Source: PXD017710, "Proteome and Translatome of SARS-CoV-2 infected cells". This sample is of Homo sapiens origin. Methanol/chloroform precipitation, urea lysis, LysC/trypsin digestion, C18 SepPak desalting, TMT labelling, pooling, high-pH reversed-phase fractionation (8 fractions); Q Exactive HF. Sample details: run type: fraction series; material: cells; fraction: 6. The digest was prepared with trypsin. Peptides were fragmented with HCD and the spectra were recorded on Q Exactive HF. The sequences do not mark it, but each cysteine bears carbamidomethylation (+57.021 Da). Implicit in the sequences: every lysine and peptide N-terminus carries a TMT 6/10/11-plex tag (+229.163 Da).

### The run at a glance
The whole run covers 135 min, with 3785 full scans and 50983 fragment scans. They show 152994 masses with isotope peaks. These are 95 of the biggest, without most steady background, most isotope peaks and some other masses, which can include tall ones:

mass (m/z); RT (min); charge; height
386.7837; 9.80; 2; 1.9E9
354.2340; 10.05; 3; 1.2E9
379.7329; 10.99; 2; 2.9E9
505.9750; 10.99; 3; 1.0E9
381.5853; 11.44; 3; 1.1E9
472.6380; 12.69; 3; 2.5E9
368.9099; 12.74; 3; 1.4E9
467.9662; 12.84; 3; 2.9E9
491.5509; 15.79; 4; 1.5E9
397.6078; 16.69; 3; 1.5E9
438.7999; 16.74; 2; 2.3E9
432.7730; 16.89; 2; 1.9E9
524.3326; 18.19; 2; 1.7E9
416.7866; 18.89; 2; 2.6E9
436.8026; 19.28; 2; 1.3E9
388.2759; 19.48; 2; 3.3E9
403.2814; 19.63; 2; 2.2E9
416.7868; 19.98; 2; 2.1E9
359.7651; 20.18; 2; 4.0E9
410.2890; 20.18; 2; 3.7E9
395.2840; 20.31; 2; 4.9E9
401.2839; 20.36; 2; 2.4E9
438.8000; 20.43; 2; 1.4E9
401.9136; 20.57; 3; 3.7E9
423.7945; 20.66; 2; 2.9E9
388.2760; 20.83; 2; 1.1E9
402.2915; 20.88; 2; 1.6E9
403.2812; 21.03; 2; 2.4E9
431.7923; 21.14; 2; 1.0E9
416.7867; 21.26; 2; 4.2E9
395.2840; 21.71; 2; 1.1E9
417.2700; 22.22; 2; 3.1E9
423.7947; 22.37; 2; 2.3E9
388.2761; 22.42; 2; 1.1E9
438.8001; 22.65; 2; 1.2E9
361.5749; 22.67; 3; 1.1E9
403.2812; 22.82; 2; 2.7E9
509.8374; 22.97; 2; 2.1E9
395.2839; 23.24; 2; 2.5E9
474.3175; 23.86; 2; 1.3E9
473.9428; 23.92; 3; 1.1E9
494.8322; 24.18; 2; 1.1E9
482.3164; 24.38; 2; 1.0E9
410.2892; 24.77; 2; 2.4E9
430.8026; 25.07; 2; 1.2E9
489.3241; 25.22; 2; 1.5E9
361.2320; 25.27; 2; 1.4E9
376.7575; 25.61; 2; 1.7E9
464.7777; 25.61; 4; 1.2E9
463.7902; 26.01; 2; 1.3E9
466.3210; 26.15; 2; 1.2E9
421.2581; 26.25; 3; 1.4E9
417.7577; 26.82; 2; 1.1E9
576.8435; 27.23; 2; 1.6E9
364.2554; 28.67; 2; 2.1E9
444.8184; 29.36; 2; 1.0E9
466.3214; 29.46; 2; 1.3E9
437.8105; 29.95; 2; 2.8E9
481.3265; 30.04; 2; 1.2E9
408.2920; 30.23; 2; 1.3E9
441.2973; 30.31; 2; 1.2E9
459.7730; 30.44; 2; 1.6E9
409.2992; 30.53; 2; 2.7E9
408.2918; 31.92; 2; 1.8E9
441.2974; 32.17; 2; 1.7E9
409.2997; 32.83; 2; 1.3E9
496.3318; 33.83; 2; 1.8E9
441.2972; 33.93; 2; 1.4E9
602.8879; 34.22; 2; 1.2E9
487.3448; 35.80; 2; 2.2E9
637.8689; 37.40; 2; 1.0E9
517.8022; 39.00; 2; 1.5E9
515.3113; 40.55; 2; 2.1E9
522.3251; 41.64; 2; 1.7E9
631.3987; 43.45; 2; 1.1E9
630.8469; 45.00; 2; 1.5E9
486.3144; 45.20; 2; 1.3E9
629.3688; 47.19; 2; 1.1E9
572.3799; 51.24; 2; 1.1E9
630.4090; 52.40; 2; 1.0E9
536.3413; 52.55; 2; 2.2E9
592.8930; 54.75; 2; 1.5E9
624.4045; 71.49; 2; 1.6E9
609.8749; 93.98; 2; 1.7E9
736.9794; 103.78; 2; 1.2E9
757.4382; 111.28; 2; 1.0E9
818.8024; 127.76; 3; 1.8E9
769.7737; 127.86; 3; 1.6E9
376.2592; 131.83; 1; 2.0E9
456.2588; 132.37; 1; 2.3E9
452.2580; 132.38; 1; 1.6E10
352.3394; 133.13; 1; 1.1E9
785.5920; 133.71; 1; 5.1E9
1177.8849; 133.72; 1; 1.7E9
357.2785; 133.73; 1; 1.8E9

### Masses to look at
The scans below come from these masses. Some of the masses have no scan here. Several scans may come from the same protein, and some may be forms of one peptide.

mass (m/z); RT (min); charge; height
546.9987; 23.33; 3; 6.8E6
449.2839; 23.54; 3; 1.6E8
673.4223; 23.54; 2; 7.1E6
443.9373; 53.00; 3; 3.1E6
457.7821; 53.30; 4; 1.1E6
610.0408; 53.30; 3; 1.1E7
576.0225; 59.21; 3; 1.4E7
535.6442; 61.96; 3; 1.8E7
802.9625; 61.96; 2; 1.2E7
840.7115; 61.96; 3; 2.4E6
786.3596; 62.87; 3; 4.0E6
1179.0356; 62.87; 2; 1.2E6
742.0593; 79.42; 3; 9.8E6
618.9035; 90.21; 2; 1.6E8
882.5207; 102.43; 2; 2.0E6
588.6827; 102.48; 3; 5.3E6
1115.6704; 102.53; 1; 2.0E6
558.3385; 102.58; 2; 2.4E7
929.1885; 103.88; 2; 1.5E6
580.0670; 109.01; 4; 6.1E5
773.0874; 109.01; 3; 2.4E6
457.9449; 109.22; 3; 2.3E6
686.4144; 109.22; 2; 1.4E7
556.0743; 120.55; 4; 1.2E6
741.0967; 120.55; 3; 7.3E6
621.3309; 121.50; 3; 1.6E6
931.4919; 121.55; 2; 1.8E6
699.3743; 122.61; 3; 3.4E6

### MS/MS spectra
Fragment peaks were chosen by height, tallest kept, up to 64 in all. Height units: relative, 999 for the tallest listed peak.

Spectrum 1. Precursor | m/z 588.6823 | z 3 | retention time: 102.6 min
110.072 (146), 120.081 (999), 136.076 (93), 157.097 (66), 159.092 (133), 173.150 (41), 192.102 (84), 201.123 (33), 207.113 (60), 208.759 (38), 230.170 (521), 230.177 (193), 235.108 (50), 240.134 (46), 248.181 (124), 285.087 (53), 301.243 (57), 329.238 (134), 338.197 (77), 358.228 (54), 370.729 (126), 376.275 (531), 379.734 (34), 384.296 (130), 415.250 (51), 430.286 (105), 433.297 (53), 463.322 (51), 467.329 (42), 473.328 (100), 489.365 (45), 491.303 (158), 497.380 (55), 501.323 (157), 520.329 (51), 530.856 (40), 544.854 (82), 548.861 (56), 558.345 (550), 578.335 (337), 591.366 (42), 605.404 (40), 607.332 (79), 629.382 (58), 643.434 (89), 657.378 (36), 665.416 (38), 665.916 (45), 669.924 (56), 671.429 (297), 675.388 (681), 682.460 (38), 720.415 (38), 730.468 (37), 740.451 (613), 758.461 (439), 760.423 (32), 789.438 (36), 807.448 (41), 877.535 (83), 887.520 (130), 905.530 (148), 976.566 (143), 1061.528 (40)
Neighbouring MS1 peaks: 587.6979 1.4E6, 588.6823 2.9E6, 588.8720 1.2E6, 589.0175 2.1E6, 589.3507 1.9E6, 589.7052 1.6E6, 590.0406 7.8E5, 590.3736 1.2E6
Match: VTAGISFAIPSDK (secure, 99%)
Protein: Serine protease HTRA1 (HTRA1, Q92743)
Annotation:
120.081 → Imm-F
675.388 → y4
740.451 → b6-H2O
558.345 → b4
376.275 → y1
230.170 → tag ion
758.461 → b6
578.335 → y3
671.429 → b5
491.303 → y2
501.323 → b3
905.530 → b7
976.566 → b8
329.238 → b1
887.520 → b7-H2O
430.286 → b2
473.328 → a3
643.434 → a5
877.535 → a7
338.197 → y4++
207.113 → int(SF-CO)
301.243 → a1
235.108 → int(SF)
730.468 → a6
657.378 → y4-H2O
201.123 → int(IS)

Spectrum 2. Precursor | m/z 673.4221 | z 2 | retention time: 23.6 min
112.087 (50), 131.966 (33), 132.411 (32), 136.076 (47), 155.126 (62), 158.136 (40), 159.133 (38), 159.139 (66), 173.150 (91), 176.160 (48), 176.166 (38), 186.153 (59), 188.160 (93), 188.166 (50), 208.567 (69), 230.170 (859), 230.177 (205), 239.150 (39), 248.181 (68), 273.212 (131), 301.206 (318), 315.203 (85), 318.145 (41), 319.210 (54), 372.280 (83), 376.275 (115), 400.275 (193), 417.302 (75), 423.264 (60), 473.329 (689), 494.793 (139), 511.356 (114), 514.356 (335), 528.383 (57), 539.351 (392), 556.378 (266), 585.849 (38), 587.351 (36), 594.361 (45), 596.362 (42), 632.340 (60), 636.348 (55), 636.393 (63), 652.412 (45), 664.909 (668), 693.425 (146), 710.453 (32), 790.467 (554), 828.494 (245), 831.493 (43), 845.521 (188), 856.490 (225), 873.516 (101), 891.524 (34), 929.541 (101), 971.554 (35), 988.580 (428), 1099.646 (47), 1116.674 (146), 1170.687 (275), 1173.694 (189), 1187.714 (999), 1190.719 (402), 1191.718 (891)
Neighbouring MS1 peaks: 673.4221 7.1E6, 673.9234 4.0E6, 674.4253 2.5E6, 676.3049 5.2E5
Match: AVRPGYPK (secure, 99%)
Protein: Vitronectin (VTN, P04004)
Annotation:
230.170 → tag ion
473.329 → y2
664.909 → precursor-NH3++
790.467 → y5
539.351 → b3-NH3
301.206 → b1
556.378 → b3
856.490 → b6-NH3
400.275 → b2
845.521 → a6
273.212 → a1
376.275 → y1
929.541 → y6-NH3
873.516 → b6
372.280 → a2
636.393 → y3
528.383 → a3
112.087 → Imm-R-NH3
136.076 → Imm-Y
318.145 → int(PGY)
710.453 → b5

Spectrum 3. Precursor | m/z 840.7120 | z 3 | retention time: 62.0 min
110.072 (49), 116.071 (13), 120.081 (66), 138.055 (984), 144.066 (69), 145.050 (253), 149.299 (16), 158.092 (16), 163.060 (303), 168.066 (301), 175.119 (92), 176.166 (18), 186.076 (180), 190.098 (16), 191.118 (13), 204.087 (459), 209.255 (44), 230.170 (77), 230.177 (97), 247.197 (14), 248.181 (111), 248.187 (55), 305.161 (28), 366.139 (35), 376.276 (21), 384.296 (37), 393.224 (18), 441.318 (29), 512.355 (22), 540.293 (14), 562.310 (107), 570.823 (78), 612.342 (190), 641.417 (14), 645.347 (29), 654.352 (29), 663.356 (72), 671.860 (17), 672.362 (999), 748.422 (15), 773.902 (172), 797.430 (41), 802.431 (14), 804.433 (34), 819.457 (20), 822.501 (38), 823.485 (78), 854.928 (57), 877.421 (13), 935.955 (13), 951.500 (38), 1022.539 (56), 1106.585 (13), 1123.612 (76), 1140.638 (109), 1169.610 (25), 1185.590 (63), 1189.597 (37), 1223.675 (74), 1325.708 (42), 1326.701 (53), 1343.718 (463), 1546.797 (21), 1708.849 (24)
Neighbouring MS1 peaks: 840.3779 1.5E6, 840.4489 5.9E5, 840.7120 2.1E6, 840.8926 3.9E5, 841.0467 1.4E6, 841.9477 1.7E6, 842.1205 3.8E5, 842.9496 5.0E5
Match: N[Glycan:HexNAc2Hex6]GSLFAFR selected as M+1 (probable, 90%)
Protein: Vitronectin (VTN, P04004)
Annotation:
672.362 → Y1++
138.055 → HexNAc fragment oxonium
1343.718 → Y1
204.087 → HexNAc oxonium
168.066 → HexNAc-2H2O oxonium
186.076 → HexNAc-H2O oxonium
773.902 → Y2++
1140.638 → Y0
175.119 → y1
570.823 → Y0++
230.170 → tag ion
144.066 → HexNAc fragment oxonium
120.081 → Imm-F
854.928 → Y3++
797.430 → y7
366.139 → HexHexNAc oxonium
305.161 → y2-NH3
1708.849 → Y3
1546.797 → Y2
819.457 → b6
393.224 → y3
158.092 → y1-NH3
748.422 → b5
802.431 → b6-NH3
540.293 → y4
935.955 → Y4++

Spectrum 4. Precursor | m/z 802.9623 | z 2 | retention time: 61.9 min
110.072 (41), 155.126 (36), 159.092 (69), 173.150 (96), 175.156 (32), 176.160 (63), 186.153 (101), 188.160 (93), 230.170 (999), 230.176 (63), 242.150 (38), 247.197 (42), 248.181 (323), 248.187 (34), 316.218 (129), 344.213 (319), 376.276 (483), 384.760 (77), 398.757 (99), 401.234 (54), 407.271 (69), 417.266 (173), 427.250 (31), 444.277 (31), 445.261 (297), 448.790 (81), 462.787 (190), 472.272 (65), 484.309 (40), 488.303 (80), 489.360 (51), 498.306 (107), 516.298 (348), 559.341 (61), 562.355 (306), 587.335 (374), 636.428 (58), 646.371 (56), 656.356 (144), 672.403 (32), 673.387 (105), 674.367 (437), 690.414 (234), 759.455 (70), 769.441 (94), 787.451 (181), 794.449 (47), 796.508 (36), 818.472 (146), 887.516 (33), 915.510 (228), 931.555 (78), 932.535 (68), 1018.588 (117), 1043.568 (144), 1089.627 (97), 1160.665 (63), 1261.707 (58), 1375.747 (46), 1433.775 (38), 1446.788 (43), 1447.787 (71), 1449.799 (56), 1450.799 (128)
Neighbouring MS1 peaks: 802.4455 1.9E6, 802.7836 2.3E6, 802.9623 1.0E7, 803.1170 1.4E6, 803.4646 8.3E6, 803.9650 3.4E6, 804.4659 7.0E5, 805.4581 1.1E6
Match: NTAASLQQWK (secure, 99%)
Protein: Survival motor neuron protein (SMN1, Q16637)
Annotation:
230.170 → tag ion
376.276 → y1
674.367 → b5
587.335 → b4
516.298 → b3
344.213 → b1
562.355 → y2
445.261 → b2
690.414 → y3
915.510 → b7
787.451 → b6
417.266 → a2
818.472 → y4
656.356 → b5-H2O
1043.568 → b8
316.218 → a1
1018.588 → y6
673.387 → y3-NH3
1089.627 → y7
769.441 → b6-H2O
488.303 → a3
931.555 → y5
759.455 → a6
159.092 → Imm-W
1160.665 → y8
559.341 → a4
1261.707 → y9
646.371 → a5
794.449 → precursor-NH3++
242.150 → int(LQ)
887.516 → a7
672.403 → y3-H2O
427.250 → b2-H2O

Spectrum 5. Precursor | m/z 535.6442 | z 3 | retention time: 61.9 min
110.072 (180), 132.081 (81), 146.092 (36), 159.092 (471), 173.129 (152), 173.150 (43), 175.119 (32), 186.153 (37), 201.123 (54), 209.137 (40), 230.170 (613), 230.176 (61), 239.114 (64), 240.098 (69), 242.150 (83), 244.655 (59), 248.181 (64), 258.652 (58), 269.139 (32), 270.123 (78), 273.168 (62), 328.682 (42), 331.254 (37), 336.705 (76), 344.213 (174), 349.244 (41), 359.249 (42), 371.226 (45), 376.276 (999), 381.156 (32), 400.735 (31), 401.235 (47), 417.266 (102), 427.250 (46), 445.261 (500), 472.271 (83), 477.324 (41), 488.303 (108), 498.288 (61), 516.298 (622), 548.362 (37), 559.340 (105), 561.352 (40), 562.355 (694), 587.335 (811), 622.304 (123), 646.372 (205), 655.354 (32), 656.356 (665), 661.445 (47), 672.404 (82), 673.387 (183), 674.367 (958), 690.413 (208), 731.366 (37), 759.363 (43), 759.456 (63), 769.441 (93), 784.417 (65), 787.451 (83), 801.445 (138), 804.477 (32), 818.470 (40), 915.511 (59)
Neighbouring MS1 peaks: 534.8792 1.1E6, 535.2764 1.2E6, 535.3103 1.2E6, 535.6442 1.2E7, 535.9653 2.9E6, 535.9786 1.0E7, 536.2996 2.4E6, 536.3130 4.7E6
The same neutral mass as scan 4, in a different charge state and at about the same time. Shared peaks include that scan's b4, b5, b6, b7, y1, y2, y3 and y4.
Match: NTAASLQQWK (secure, 99%)
Protein: Survival motor neuron protein (SMN1, Q16637)
Annotation:
376.276 → y1
674.367 → b5
587.335 → b4
562.355 → y2
656.356 → b5-H2O
516.298 → b3
230.170 → tag ion
445.261 → b2
159.092 → Imm-W
690.413 → y3
646.372 → a5
673.387 → y3-NH3
344.213 → b1
173.129 → int(SL-CO)
801.445 → y4-NH3
488.303 → a3
559.340 → a4
417.266 → a2
769.441 → b6-H2O
242.150 → int(LQ)
787.451 → b6
672.404 → y3-H2O
759.456 → a6
273.168 → y2-NH3++
498.288 → b3-H2O
915.511 → b7
201.123 → int(SL)
427.250 → b2-H2O
359.249 → y1-NH3
818.470 → y4
Apparently also in the isolation window: DYNHWLATK/3 at m/z 535.96, with y2 477.324, y3 548.362, b3 622.304, y4 661.445, b4 759.363

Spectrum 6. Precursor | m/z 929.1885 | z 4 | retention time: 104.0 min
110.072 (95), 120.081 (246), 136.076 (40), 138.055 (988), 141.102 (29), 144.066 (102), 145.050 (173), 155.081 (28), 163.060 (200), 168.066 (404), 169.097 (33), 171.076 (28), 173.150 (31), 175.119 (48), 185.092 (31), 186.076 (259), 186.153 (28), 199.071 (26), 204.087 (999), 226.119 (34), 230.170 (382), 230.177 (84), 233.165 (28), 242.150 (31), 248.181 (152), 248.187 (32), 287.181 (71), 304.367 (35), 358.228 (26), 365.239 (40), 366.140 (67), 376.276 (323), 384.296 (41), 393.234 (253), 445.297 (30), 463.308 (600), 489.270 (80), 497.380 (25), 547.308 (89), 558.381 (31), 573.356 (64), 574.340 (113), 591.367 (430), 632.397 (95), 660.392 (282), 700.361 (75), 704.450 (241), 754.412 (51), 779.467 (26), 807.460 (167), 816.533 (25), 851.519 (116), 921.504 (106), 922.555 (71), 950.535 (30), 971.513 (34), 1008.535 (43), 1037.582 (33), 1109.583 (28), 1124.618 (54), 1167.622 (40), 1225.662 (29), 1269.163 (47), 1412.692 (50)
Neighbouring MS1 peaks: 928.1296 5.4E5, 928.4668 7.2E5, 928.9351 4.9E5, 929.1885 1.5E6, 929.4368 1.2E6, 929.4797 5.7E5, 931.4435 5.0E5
Match: YPGIFN[Glycan:HexNAc2Hex6]STTSDAFLQSK selected as M+1 (probable, 90%)
Protein: 2-hydroxyacylsphingosine 1-beta-galactosyltransferase (UGT8, Q16880)
Annotation:
204.087 → HexNAc oxonium
138.055 → HexNAc fragment oxonium
463.308 → y2
591.367 → y3
168.066 → HexNAc-2H2O oxonium
230.170 → tag ion
376.276 → y1
660.392 → b4
186.076 → HexNAc-H2O oxonium
393.234 → b1
120.081 → Imm-F
704.450 → y4
807.460 → b5
851.519 → y5
574.340 → y3-NH3
921.504 → b6
144.066 → HexNAc fragment oxonium
632.397 → a4
547.308 → b3
287.181 → y3-H2O++
922.555 → y6
366.140 → HexHexNAc oxonium
573.356 → y3-H2O
1124.618 → y8
1412.692 → b11
1269.163 → Y1++
1008.535 → b7
1167.622 → Y0++
365.239 → a1
136.076 → Imm-Y
971.513 → y16++
1037.582 → y7
242.150 → int(LQ)
445.297 → y2-H2O
1225.662 → y9
1109.583 → b8
155.081 → int(PG)
779.467 → a5

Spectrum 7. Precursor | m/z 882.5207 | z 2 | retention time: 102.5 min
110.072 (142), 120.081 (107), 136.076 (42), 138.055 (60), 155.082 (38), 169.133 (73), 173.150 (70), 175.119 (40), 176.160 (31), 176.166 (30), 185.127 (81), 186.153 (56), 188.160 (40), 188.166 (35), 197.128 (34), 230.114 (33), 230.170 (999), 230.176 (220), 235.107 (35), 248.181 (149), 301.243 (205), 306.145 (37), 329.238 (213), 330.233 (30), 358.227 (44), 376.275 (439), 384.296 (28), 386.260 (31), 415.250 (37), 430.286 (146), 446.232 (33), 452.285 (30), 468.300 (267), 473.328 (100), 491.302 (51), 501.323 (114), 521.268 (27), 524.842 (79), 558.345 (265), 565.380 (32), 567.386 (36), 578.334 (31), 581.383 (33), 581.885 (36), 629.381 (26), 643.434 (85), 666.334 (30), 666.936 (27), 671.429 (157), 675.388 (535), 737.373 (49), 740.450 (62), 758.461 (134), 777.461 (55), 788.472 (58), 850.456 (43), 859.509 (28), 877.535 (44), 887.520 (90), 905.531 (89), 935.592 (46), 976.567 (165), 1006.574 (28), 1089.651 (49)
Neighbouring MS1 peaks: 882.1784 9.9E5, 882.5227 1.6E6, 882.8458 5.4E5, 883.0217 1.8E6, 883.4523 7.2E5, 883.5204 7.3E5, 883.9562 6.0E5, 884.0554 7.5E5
Same neutral mass as scan 1, at another charge and at about the same time. Shared peaks include scan 1's b5, b6, b7, b8, y1, y2, y3 and y4.
Match: VTAGISFAIPSDK (secure, 99%)
Protein: Serine protease HTRA1 (HTRA1, Q92743)
Annotation:
230.170 → tag ion
675.388 → y4
376.275 → y1
558.345 → b4
329.238 → b1
301.243 → a1
976.567 → b8
671.429 → b5
430.286 → b2
758.461 → b6
501.323 → b3
120.081 → Imm-F
473.328 → a3
887.520 → b7-H2O
905.531 → b7
643.434 → a5
185.127 → int(AI)
740.450 → b6-H2O
788.472 → y5
491.302 → y2
1089.651 → b9
877.535 → a7
306.145 → int(SFA)
235.107 → int(SF)
230.114 → int(TAG)
578.334 → y3
1006.574 → y7
859.509 → y6

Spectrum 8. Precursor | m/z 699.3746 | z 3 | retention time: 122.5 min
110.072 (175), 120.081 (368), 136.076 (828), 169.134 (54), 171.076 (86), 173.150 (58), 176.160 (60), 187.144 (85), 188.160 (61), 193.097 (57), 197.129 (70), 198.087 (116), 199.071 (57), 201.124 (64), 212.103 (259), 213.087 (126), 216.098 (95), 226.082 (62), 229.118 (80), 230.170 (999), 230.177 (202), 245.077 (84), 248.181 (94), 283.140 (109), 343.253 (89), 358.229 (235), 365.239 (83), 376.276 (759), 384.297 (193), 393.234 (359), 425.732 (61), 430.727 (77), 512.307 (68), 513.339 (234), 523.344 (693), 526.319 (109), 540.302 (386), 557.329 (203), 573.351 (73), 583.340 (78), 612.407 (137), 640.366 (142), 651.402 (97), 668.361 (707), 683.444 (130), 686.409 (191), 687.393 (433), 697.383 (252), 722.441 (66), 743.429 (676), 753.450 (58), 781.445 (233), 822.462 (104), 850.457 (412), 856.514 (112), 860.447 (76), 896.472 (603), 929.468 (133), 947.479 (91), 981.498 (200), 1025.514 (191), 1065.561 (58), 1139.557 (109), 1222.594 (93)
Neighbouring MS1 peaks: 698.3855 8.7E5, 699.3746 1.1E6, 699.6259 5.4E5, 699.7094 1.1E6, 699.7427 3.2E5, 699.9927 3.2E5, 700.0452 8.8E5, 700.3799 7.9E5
Match: YFQLDENTIGYFK (secure, 99%)
Protein: Pleckstrin homology domain-containing family A member 1 (PLEKHA1, Q9HB21)
Annotation:
230.170 → tag ion
136.076 → Imm-Y
376.276 → y1
668.361 → b3
523.344 → y2
743.429 → y4
896.472 → b5
540.302 → b2
120.081 → Imm-F
393.234 → b1
781.445 → b4
686.409 → y3
1025.514 → b6
640.366 → a3
198.087 → int(NT-H2O)
856.514 → y5
1139.557 → b7
216.098 → int(NT)
1222.594 → b8-H2O
245.077 → int(DE)
365.239 → a1
229.118 → int(LD)
512.307 → a2
201.124 → int(LD-CO)
753.450 → a4

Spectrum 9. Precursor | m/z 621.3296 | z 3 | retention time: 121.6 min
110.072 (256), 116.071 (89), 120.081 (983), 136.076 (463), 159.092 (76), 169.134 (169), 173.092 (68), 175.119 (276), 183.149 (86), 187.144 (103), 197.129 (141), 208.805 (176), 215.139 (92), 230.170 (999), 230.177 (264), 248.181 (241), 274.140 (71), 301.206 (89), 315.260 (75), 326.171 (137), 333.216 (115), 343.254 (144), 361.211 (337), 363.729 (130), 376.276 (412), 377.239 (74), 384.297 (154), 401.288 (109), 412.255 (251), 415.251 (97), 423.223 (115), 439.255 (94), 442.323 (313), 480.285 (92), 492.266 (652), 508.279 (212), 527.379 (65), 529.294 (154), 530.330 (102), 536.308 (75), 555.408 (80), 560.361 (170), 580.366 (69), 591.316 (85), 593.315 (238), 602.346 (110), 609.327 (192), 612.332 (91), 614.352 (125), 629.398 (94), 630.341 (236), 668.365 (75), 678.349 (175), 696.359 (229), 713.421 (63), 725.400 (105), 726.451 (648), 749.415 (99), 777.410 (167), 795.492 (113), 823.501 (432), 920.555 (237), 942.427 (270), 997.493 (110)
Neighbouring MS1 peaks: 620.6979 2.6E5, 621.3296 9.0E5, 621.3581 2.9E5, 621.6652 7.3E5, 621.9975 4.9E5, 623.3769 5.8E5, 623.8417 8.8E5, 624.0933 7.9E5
Match: MFTSMDPPPVELIR (secure, 99%)
Protein: Negative elongation factor C/D (NELFCD, Q8IXH7)
Annotation:
230.170 → tag ion
120.081 → Imm-F
726.451 → y6
823.501 → y7
361.211 → b1
175.119 → y1
942.427 → b6
412.255 → y7++
920.555 → y8
696.359 → b4
508.279 → b2
609.327 → b3
678.349 → b4-H2O
326.171 → int(PVE)
363.729 → y6++
333.216 → a1
423.223 → int(PPVE)
401.288 → y3
530.330 → y4
629.398 → y5
439.255 → int(PVEL)
480.285 → a2
591.316 → b3-H2O
668.365 → a4
536.308 → int(PPVEL)

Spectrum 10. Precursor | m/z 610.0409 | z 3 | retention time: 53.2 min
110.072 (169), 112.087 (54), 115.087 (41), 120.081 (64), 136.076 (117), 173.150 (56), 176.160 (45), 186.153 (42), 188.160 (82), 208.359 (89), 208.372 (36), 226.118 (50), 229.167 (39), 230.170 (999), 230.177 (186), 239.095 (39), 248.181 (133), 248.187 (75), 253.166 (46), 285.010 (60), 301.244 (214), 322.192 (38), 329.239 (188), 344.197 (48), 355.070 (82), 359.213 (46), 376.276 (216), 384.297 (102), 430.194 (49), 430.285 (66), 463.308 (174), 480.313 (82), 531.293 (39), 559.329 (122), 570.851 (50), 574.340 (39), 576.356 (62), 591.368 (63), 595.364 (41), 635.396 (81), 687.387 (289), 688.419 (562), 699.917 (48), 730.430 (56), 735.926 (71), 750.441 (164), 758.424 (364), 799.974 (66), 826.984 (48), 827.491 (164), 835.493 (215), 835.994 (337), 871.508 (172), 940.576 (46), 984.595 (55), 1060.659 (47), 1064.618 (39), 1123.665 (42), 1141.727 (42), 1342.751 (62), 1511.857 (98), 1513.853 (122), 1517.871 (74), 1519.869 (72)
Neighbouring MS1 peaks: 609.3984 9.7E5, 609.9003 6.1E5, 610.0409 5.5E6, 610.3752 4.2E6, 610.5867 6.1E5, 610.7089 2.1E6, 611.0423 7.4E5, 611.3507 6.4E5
Match: VTEQALLRPQSK (secure, 99%)
Protein: Pleckstrin homology domain-containing family A member 1 (PLEKHA1, Q9HB21)
Annotation:
230.170 → tag ion
688.419 → y4
758.424 → b5
687.387 → b4
376.276 → y1
301.244 → a1
329.239 → b1
463.308 → y2
871.508 → b6
750.441 → y11++
827.491 → y5-NH3
559.329 → b3
635.396 → y9++
430.285 → b2
591.368 → y3
730.430 → a5
984.595 → b7
112.087 → Imm-R-NH3
226.118 → int(PQ)
570.851 → b8++
430.194 → int(TEQA)
699.917 → y10++
940.576 → y6-NH3
1123.665 → b8-NH3
1141.727 → y8
574.340 → y3-NH3

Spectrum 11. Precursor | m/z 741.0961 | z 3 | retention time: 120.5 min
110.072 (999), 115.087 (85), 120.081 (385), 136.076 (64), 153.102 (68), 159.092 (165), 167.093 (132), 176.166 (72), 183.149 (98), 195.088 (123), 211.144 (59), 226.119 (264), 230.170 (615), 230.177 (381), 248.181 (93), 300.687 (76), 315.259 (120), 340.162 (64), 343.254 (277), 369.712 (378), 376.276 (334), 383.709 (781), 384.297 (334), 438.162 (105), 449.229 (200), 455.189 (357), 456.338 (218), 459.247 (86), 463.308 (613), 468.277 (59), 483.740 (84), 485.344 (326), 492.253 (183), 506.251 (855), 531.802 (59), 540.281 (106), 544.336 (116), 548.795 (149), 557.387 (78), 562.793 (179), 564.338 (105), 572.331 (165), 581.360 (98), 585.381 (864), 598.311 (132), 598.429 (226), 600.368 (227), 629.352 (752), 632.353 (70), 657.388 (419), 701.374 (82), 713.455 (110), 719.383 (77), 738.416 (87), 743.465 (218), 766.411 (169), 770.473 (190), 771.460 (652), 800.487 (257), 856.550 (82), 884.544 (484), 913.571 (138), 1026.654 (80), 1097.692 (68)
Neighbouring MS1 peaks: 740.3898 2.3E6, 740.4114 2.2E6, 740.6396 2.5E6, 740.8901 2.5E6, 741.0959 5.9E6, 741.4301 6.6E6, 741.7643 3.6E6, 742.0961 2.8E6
Match: LIEWLPQNDLLGHSK (secure, 99%)
Protein: 2-hydroxyacylsphingosine 1-beta-galactosyltransferase (UGT8, Q16880)
Annotation:
110.072 → Imm-H
585.381 → b3
771.460 → b4
230.170 → tag ion
463.308 → y2
884.544 → b5
657.388 → y4
455.189 → int(PQND)
376.276 → y1
343.254 → b1
600.368 → y3
456.338 → b2
743.465 → a4
770.473 → y5
159.092 → Imm-W
315.259 → a1
856.550 → a5
557.387 → a3
300.687 → y3++
340.162 → int(PQN)

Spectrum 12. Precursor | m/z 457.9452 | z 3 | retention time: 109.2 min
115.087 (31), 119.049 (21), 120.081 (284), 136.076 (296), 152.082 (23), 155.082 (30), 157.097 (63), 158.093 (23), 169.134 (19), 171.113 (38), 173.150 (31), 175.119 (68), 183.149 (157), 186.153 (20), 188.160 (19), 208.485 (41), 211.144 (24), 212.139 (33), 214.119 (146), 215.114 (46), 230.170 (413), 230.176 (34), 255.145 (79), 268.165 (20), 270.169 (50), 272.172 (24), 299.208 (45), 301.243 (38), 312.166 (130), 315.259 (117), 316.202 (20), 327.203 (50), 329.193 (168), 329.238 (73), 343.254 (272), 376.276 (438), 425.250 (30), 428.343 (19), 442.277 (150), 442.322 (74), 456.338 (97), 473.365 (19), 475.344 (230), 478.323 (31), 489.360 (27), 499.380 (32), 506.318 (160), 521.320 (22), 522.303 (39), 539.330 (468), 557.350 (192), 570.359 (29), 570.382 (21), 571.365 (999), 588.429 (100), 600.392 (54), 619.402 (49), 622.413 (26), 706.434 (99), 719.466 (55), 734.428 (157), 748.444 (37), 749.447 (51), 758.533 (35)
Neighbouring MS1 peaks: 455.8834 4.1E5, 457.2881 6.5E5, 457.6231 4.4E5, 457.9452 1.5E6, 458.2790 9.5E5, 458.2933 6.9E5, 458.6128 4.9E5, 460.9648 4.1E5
Match: LLDYVPIGPR (secure, 99%)
Protein: Vesicle-fusing ATPase (NSF, P46459)
Annotation:
571.365 → b3
539.330 → y5
230.170 → tag ion
136.076 → Imm-Y
343.254 → b1
329.193 → y3
183.149 → int(PI-CO)
734.428 → b4
442.277 → y4
312.166 → y3-NH3
315.259 → a1
706.434 → a4
456.338 → b2
255.145 → y2-NH3
175.119 → y1
270.169 → y5++
522.303 → y5-NH3
171.113 → int(IG)
425.250 → y4-NH3
155.082 → int(GP)
272.172 → y2
211.144 → int(PI)
158.093 → y1-NH3
268.165 → int(PIG)
428.343 → a2

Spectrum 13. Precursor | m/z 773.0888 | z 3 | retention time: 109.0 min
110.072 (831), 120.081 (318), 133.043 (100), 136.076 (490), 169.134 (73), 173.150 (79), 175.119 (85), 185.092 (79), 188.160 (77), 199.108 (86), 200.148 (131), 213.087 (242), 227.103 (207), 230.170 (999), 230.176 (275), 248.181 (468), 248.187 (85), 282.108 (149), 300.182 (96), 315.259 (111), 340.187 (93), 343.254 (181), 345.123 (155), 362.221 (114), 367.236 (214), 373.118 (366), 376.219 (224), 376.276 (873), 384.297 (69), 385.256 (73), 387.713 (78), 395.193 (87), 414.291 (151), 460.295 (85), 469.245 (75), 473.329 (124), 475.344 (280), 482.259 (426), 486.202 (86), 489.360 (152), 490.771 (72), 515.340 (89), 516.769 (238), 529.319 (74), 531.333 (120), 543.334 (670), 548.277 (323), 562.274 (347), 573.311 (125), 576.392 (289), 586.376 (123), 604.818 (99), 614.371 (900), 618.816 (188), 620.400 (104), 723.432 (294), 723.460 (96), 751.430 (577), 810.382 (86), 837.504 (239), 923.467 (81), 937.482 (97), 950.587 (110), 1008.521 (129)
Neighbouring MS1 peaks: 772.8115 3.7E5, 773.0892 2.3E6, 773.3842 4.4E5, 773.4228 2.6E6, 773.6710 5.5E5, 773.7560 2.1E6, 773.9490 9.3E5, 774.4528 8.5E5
Match: LAEAHPDCLMLNFTVK (secure, 99%)
Protein: Negative elongation factor C/D (NELFCD, Q8IXH7)
Annotation:
230.170 → tag ion
614.371 → b4
376.276 → y1
110.072 → Imm-H
543.334 → b3
751.430 → b5
482.259 → b7++
373.118 → int(PDC)
562.274 → b8++
120.081 → Imm-F
723.432 → a5
576.392 → y3
475.344 → y2
213.087 → int(PD)
837.504 → y5
376.219 → b5++
618.816 → b9++
343.254 → b1
414.291 → b2
586.376 → a4
315.259 → a1
950.587 → y6
133.043 → Imm-C(cam)
723.460 → y4
515.340 → a3
486.202 → int(PDCL)
185.092 → int(PD-CO)

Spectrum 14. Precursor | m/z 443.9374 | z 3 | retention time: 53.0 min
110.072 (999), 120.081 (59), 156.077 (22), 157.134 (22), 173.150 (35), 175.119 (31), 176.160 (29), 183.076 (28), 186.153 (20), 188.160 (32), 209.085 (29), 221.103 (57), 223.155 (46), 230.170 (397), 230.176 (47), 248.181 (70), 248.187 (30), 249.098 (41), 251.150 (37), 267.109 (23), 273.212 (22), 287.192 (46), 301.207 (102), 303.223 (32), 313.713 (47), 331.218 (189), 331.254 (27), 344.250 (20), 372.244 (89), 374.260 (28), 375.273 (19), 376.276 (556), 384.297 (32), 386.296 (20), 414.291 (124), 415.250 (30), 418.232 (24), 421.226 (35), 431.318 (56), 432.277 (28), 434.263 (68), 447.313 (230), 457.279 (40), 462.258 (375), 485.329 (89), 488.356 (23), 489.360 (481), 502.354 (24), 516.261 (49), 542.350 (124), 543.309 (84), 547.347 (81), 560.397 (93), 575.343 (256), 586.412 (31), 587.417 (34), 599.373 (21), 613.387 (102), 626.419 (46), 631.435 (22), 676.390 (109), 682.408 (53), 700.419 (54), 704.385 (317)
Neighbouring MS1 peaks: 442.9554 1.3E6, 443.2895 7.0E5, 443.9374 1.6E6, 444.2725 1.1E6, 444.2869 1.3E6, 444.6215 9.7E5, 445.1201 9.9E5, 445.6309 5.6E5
Match: TMLEHLK (secure, 99%)
Protein: Zinc finger protein 687 (ZNF687, Q8N1G0)
Annotation:
110.072 → Imm-H
376.276 → y1
489.360 → y2
230.170 → tag ion
462.258 → b2
704.385 → b4
575.343 → b3
331.218 → b1
676.390 → a4
547.347 → a3
434.263 → a2
313.713 → y3++
223.155 → int(HL-CO)
626.419 → y3
249.098 → int(EH-H2O)
251.150 → int(HL)
421.226 → b5++
303.223 → a1
267.109 → int(EH)

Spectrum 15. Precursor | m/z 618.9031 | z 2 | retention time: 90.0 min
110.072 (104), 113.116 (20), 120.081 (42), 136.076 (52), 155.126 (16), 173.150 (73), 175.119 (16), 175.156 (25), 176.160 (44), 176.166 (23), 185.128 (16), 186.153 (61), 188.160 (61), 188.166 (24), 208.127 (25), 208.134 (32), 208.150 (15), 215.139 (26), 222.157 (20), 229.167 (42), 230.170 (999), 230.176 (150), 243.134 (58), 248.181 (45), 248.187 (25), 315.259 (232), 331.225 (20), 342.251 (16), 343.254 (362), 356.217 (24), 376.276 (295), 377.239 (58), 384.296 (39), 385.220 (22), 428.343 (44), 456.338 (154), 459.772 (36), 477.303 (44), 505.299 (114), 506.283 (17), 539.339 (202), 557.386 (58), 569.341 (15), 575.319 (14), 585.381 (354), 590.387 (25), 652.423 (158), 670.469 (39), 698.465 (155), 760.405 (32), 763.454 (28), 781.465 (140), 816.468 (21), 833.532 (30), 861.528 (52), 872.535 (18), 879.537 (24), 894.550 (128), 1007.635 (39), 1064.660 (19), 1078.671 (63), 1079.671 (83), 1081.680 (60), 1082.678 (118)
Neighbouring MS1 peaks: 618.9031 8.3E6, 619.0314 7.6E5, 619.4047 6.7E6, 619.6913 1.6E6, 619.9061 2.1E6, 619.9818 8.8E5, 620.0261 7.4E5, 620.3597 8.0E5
Match: unassigned

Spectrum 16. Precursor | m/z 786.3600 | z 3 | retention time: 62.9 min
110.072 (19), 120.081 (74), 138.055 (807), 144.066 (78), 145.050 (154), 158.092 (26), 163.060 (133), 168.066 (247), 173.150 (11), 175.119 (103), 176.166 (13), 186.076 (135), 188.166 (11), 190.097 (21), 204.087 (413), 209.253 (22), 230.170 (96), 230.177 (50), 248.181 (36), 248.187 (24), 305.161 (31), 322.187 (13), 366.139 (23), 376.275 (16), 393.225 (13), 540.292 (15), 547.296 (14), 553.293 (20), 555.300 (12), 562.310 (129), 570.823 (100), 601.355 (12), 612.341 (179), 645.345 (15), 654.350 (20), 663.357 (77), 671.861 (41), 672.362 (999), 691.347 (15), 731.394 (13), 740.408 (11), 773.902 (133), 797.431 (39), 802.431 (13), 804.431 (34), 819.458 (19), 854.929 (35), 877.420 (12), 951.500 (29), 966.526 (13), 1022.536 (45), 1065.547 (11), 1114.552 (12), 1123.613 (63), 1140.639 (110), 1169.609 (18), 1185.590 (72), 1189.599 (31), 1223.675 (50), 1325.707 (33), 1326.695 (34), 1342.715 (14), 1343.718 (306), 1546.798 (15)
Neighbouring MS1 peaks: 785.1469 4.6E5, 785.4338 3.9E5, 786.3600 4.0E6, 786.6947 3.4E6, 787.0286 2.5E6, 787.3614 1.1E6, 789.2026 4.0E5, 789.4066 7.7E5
Match: N[Glycan:HexNAc2Hex5]GSLFAFR (probable, 90%)
Protein: Vitronectin (VTN, P04004)
Annotation:
672.362 → Y1++
138.055 → HexNAc fragment oxonium
204.087 → HexNAc oxonium
1343.718 → Y1
168.066 → HexNAc-2H2O oxonium
186.076 → HexNAc-H2O oxonium
773.902 → Y2++
1140.639 → Y0
175.119 → y1
570.823 → Y0++
230.170 → tag ion
144.066 → HexNAc fragment oxonium
120.081 → Imm-F
797.431 → y7
854.929 → Y3++
305.161 → y2-NH3
158.092 → y1-NH3
366.139 → HexHexNAc oxonium
819.458 → b6
540.292 → y4
1546.798 → Y2
393.225 → y3
731.394 → b5-NH3
966.526 → b7
802.431 → b6-NH3
322.187 → y2
601.355 → b4
740.408 → y6

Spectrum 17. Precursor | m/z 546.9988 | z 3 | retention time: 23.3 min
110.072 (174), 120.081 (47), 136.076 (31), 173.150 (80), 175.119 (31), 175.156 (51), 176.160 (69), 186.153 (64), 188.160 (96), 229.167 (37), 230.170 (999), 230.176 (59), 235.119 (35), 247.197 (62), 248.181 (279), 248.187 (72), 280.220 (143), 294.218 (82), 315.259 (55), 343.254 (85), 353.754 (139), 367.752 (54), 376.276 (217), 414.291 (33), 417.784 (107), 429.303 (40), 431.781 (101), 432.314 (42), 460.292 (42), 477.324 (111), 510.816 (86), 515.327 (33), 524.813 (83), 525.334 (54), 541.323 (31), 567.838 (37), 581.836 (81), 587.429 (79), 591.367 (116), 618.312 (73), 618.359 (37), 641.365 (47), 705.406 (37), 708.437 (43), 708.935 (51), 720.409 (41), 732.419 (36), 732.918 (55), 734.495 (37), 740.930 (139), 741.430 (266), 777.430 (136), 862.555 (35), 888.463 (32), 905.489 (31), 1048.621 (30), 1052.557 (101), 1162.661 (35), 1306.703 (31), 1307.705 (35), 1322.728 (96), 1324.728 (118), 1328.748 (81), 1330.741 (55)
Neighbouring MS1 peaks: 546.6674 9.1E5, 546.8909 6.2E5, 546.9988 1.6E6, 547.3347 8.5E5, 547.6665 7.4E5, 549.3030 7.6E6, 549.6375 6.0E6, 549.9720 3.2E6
Match: KFQGENTK (secure, 99%)
Protein: Coiled-coil domain-containing protein 124 (CCDC124, Q96CT7)
Annotation:
230.170 → tag ion
376.276 → y1
777.430 → y5
591.367 → y3
477.324 → y2
431.781 → b3++
1052.557 → y7
524.813 → b5++
294.218 → b1++
581.836 → b6++
587.429 → b1
367.752 → b2++
120.081 → Imm-F
460.292 → b4++
720.409 → y4
734.495 → b2
862.555 → b3
1162.661 → b6
888.463 → y6-NH3
905.489 → y6
541.323 → precursor-NH3+++
1048.621 → b5

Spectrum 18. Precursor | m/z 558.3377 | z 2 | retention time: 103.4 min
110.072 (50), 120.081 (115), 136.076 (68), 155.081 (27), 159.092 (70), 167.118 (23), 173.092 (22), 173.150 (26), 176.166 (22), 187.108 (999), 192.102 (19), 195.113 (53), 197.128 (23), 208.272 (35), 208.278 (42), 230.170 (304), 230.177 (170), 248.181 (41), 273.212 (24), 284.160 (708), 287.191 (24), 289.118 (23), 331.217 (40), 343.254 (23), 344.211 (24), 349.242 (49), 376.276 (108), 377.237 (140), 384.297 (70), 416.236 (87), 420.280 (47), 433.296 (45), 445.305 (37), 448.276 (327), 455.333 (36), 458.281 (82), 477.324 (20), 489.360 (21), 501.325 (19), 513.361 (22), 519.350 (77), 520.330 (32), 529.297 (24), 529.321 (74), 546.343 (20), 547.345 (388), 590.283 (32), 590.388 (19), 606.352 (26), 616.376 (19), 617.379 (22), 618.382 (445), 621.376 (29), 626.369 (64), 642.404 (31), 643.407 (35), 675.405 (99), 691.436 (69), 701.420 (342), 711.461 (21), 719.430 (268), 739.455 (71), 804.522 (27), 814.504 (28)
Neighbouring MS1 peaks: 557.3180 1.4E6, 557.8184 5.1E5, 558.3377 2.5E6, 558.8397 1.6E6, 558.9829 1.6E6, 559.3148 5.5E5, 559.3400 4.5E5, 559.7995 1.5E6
Match: FAVATLPPA (secure, 99%)
Protein: Proteasome subunit beta type-6 (PSMB6, P28072)
Annotation:
187.108 → y2
284.160 → y3
618.382 → b4
547.345 → b3
701.420 → b5-H2O
448.276 → b2
230.170 → tag ion
719.430 → b5
377.237 → b1
120.081 → Imm-F
519.350 → a3
691.436 → a5
195.113 → int(PP)
349.242 → a1
420.280 → a2
814.504 → b6-H2O
155.081 → int(AT-H2O)
167.118 → int(PP-CO)
173.092 → int(AT)
590.388 → a4

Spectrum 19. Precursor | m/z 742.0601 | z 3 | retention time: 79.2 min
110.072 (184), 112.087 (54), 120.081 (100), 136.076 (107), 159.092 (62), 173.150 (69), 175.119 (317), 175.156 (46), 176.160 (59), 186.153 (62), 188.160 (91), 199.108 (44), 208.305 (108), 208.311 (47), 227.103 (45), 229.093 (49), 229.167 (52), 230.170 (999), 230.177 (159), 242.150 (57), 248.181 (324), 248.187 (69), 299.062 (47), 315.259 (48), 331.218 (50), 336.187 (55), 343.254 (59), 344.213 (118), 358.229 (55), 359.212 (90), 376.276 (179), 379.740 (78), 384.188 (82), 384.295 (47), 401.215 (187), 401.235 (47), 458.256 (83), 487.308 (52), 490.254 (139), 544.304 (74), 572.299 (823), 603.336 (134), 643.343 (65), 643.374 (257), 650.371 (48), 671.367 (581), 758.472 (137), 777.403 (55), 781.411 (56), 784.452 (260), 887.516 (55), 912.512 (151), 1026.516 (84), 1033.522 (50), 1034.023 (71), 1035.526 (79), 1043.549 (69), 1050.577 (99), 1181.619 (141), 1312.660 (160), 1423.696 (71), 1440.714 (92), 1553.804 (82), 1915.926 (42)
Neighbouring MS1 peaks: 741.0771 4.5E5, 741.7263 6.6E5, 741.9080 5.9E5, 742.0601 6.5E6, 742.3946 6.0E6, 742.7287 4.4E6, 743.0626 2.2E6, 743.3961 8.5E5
Match: NGGNVLQMMYEKPER (secure, 99%)
Protein: Deoxycytidine kinase (DCK, P27707)
Annotation:
230.170 → tag ion
572.299 → b4
671.367 → b5
175.119 → y1
784.452 → b6
643.374 → a5
401.215 → y3
1312.660 → y8
912.512 → b7
1181.619 → y7
758.472 → y4
344.213 → b1
136.076 → Imm-Y
1050.577 → y6
1440.714 → y9
1026.516 → b8-NH3
458.256 → b3
384.188 → y3-NH3
1553.804 → y10
379.740 → y4++
544.304 → a4
1423.696 → y9-NH3
1043.549 → b8
242.150 → int(LQ)
781.411 → int(MYEK)
887.516 → y5
777.403 → y10++
112.087 → Imm-R-NH3
487.308 → int(EK)
229.093 → int(GGN)
650.371 → int(YEK)
401.235 → b2
227.103 → int(PE)
199.108 → int(PE-CO)

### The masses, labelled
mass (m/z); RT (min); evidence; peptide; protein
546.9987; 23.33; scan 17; KFQGENTK; CCDC124
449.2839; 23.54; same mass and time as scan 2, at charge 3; AVRPGYPK; VTN
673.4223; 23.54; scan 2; AVRPGYPK; VTN
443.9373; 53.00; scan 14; TMLEHLK; ZNF687
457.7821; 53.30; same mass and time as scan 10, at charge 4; VTEQALLRPQSK; PLEKHA1
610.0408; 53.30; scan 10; VTEQALLRPQSK; PLEKHA1
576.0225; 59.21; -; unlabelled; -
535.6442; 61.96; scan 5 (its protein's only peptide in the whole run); NTAASLQQWK; SMN1 (rests on one peptide)
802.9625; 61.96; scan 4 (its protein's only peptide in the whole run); NTAASLQQWK; SMN1 (rests on one peptide)
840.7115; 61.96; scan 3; N[Glycan:HexNAc2Hex6]GSLFAFR selected as M+1; VTN
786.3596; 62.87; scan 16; N[Glycan:HexNAc2Hex5]GSLFAFR; VTN
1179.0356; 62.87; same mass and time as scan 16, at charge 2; N[Glycan:HexNAc2Hex5]GSLFAFR; VTN
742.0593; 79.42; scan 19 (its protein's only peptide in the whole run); NGGNVLQMMYEKPER; DCK (rests on one peptide)
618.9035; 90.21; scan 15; unlabelled; -
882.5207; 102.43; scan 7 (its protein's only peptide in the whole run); VTAGISFAIPSDK; HTRA1 (rests on one peptide)
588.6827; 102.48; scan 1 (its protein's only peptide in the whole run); VTAGISFAIPSDK; HTRA1 (rests on one peptide)
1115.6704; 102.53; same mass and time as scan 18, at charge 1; FAVATLPPA; PSMB6
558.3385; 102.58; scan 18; FAVATLPPA; PSMB6
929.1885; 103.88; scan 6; YPGIFN[Glycan:HexNAc2Hex6]STTSDAFLQSK selected as M+1; UGT8
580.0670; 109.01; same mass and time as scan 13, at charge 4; LAEAHPDCLMLNFTVK; NELFCD
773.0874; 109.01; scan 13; LAEAHPDCLMLNFTVK; NELFCD
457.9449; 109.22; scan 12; LLDYVPIGPR; NSF
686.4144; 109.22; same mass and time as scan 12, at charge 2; LLDYVPIGPR; NSF
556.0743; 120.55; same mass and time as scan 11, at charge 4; LIEWLPQNDLLGHSK; UGT8
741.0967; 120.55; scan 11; LIEWLPQNDLLGHSK; UGT8
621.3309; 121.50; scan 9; MFTSMDPPPVELIR; NELFCD
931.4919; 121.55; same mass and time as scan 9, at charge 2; MFTSMDPPPVELIR; NELFCD
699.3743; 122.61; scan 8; YFQLDENTIGYFK; PLEKHA1

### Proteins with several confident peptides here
- Scans 2, 3 and 16: 2 peptides of Vitronectin (VTN, P04004). These scans cover residues 169-176 and 187-194 of its 478 residues.
- Scans 6 and 11: 2 peptides of 2-hydroxyacylsphingosine 1-beta-galactosyltransferase (UGT8, Q16880). These scans cover residues 73-89 and 337-351 of its 541 residues.
- Scans 8 and 10: 2 peptides of Pleckstrin homology domain-containing family A member 1 (PLEKHA1, Q9HB21). These scans cover residues 212-224 and 370-381 of its 404 residues.
- Scans 9 and 13: 2 peptides of Negative elongation factor C/D (NELFCD, Q8IXH7). These scans cover residues 162-177 and 316-329 of its 590 residues.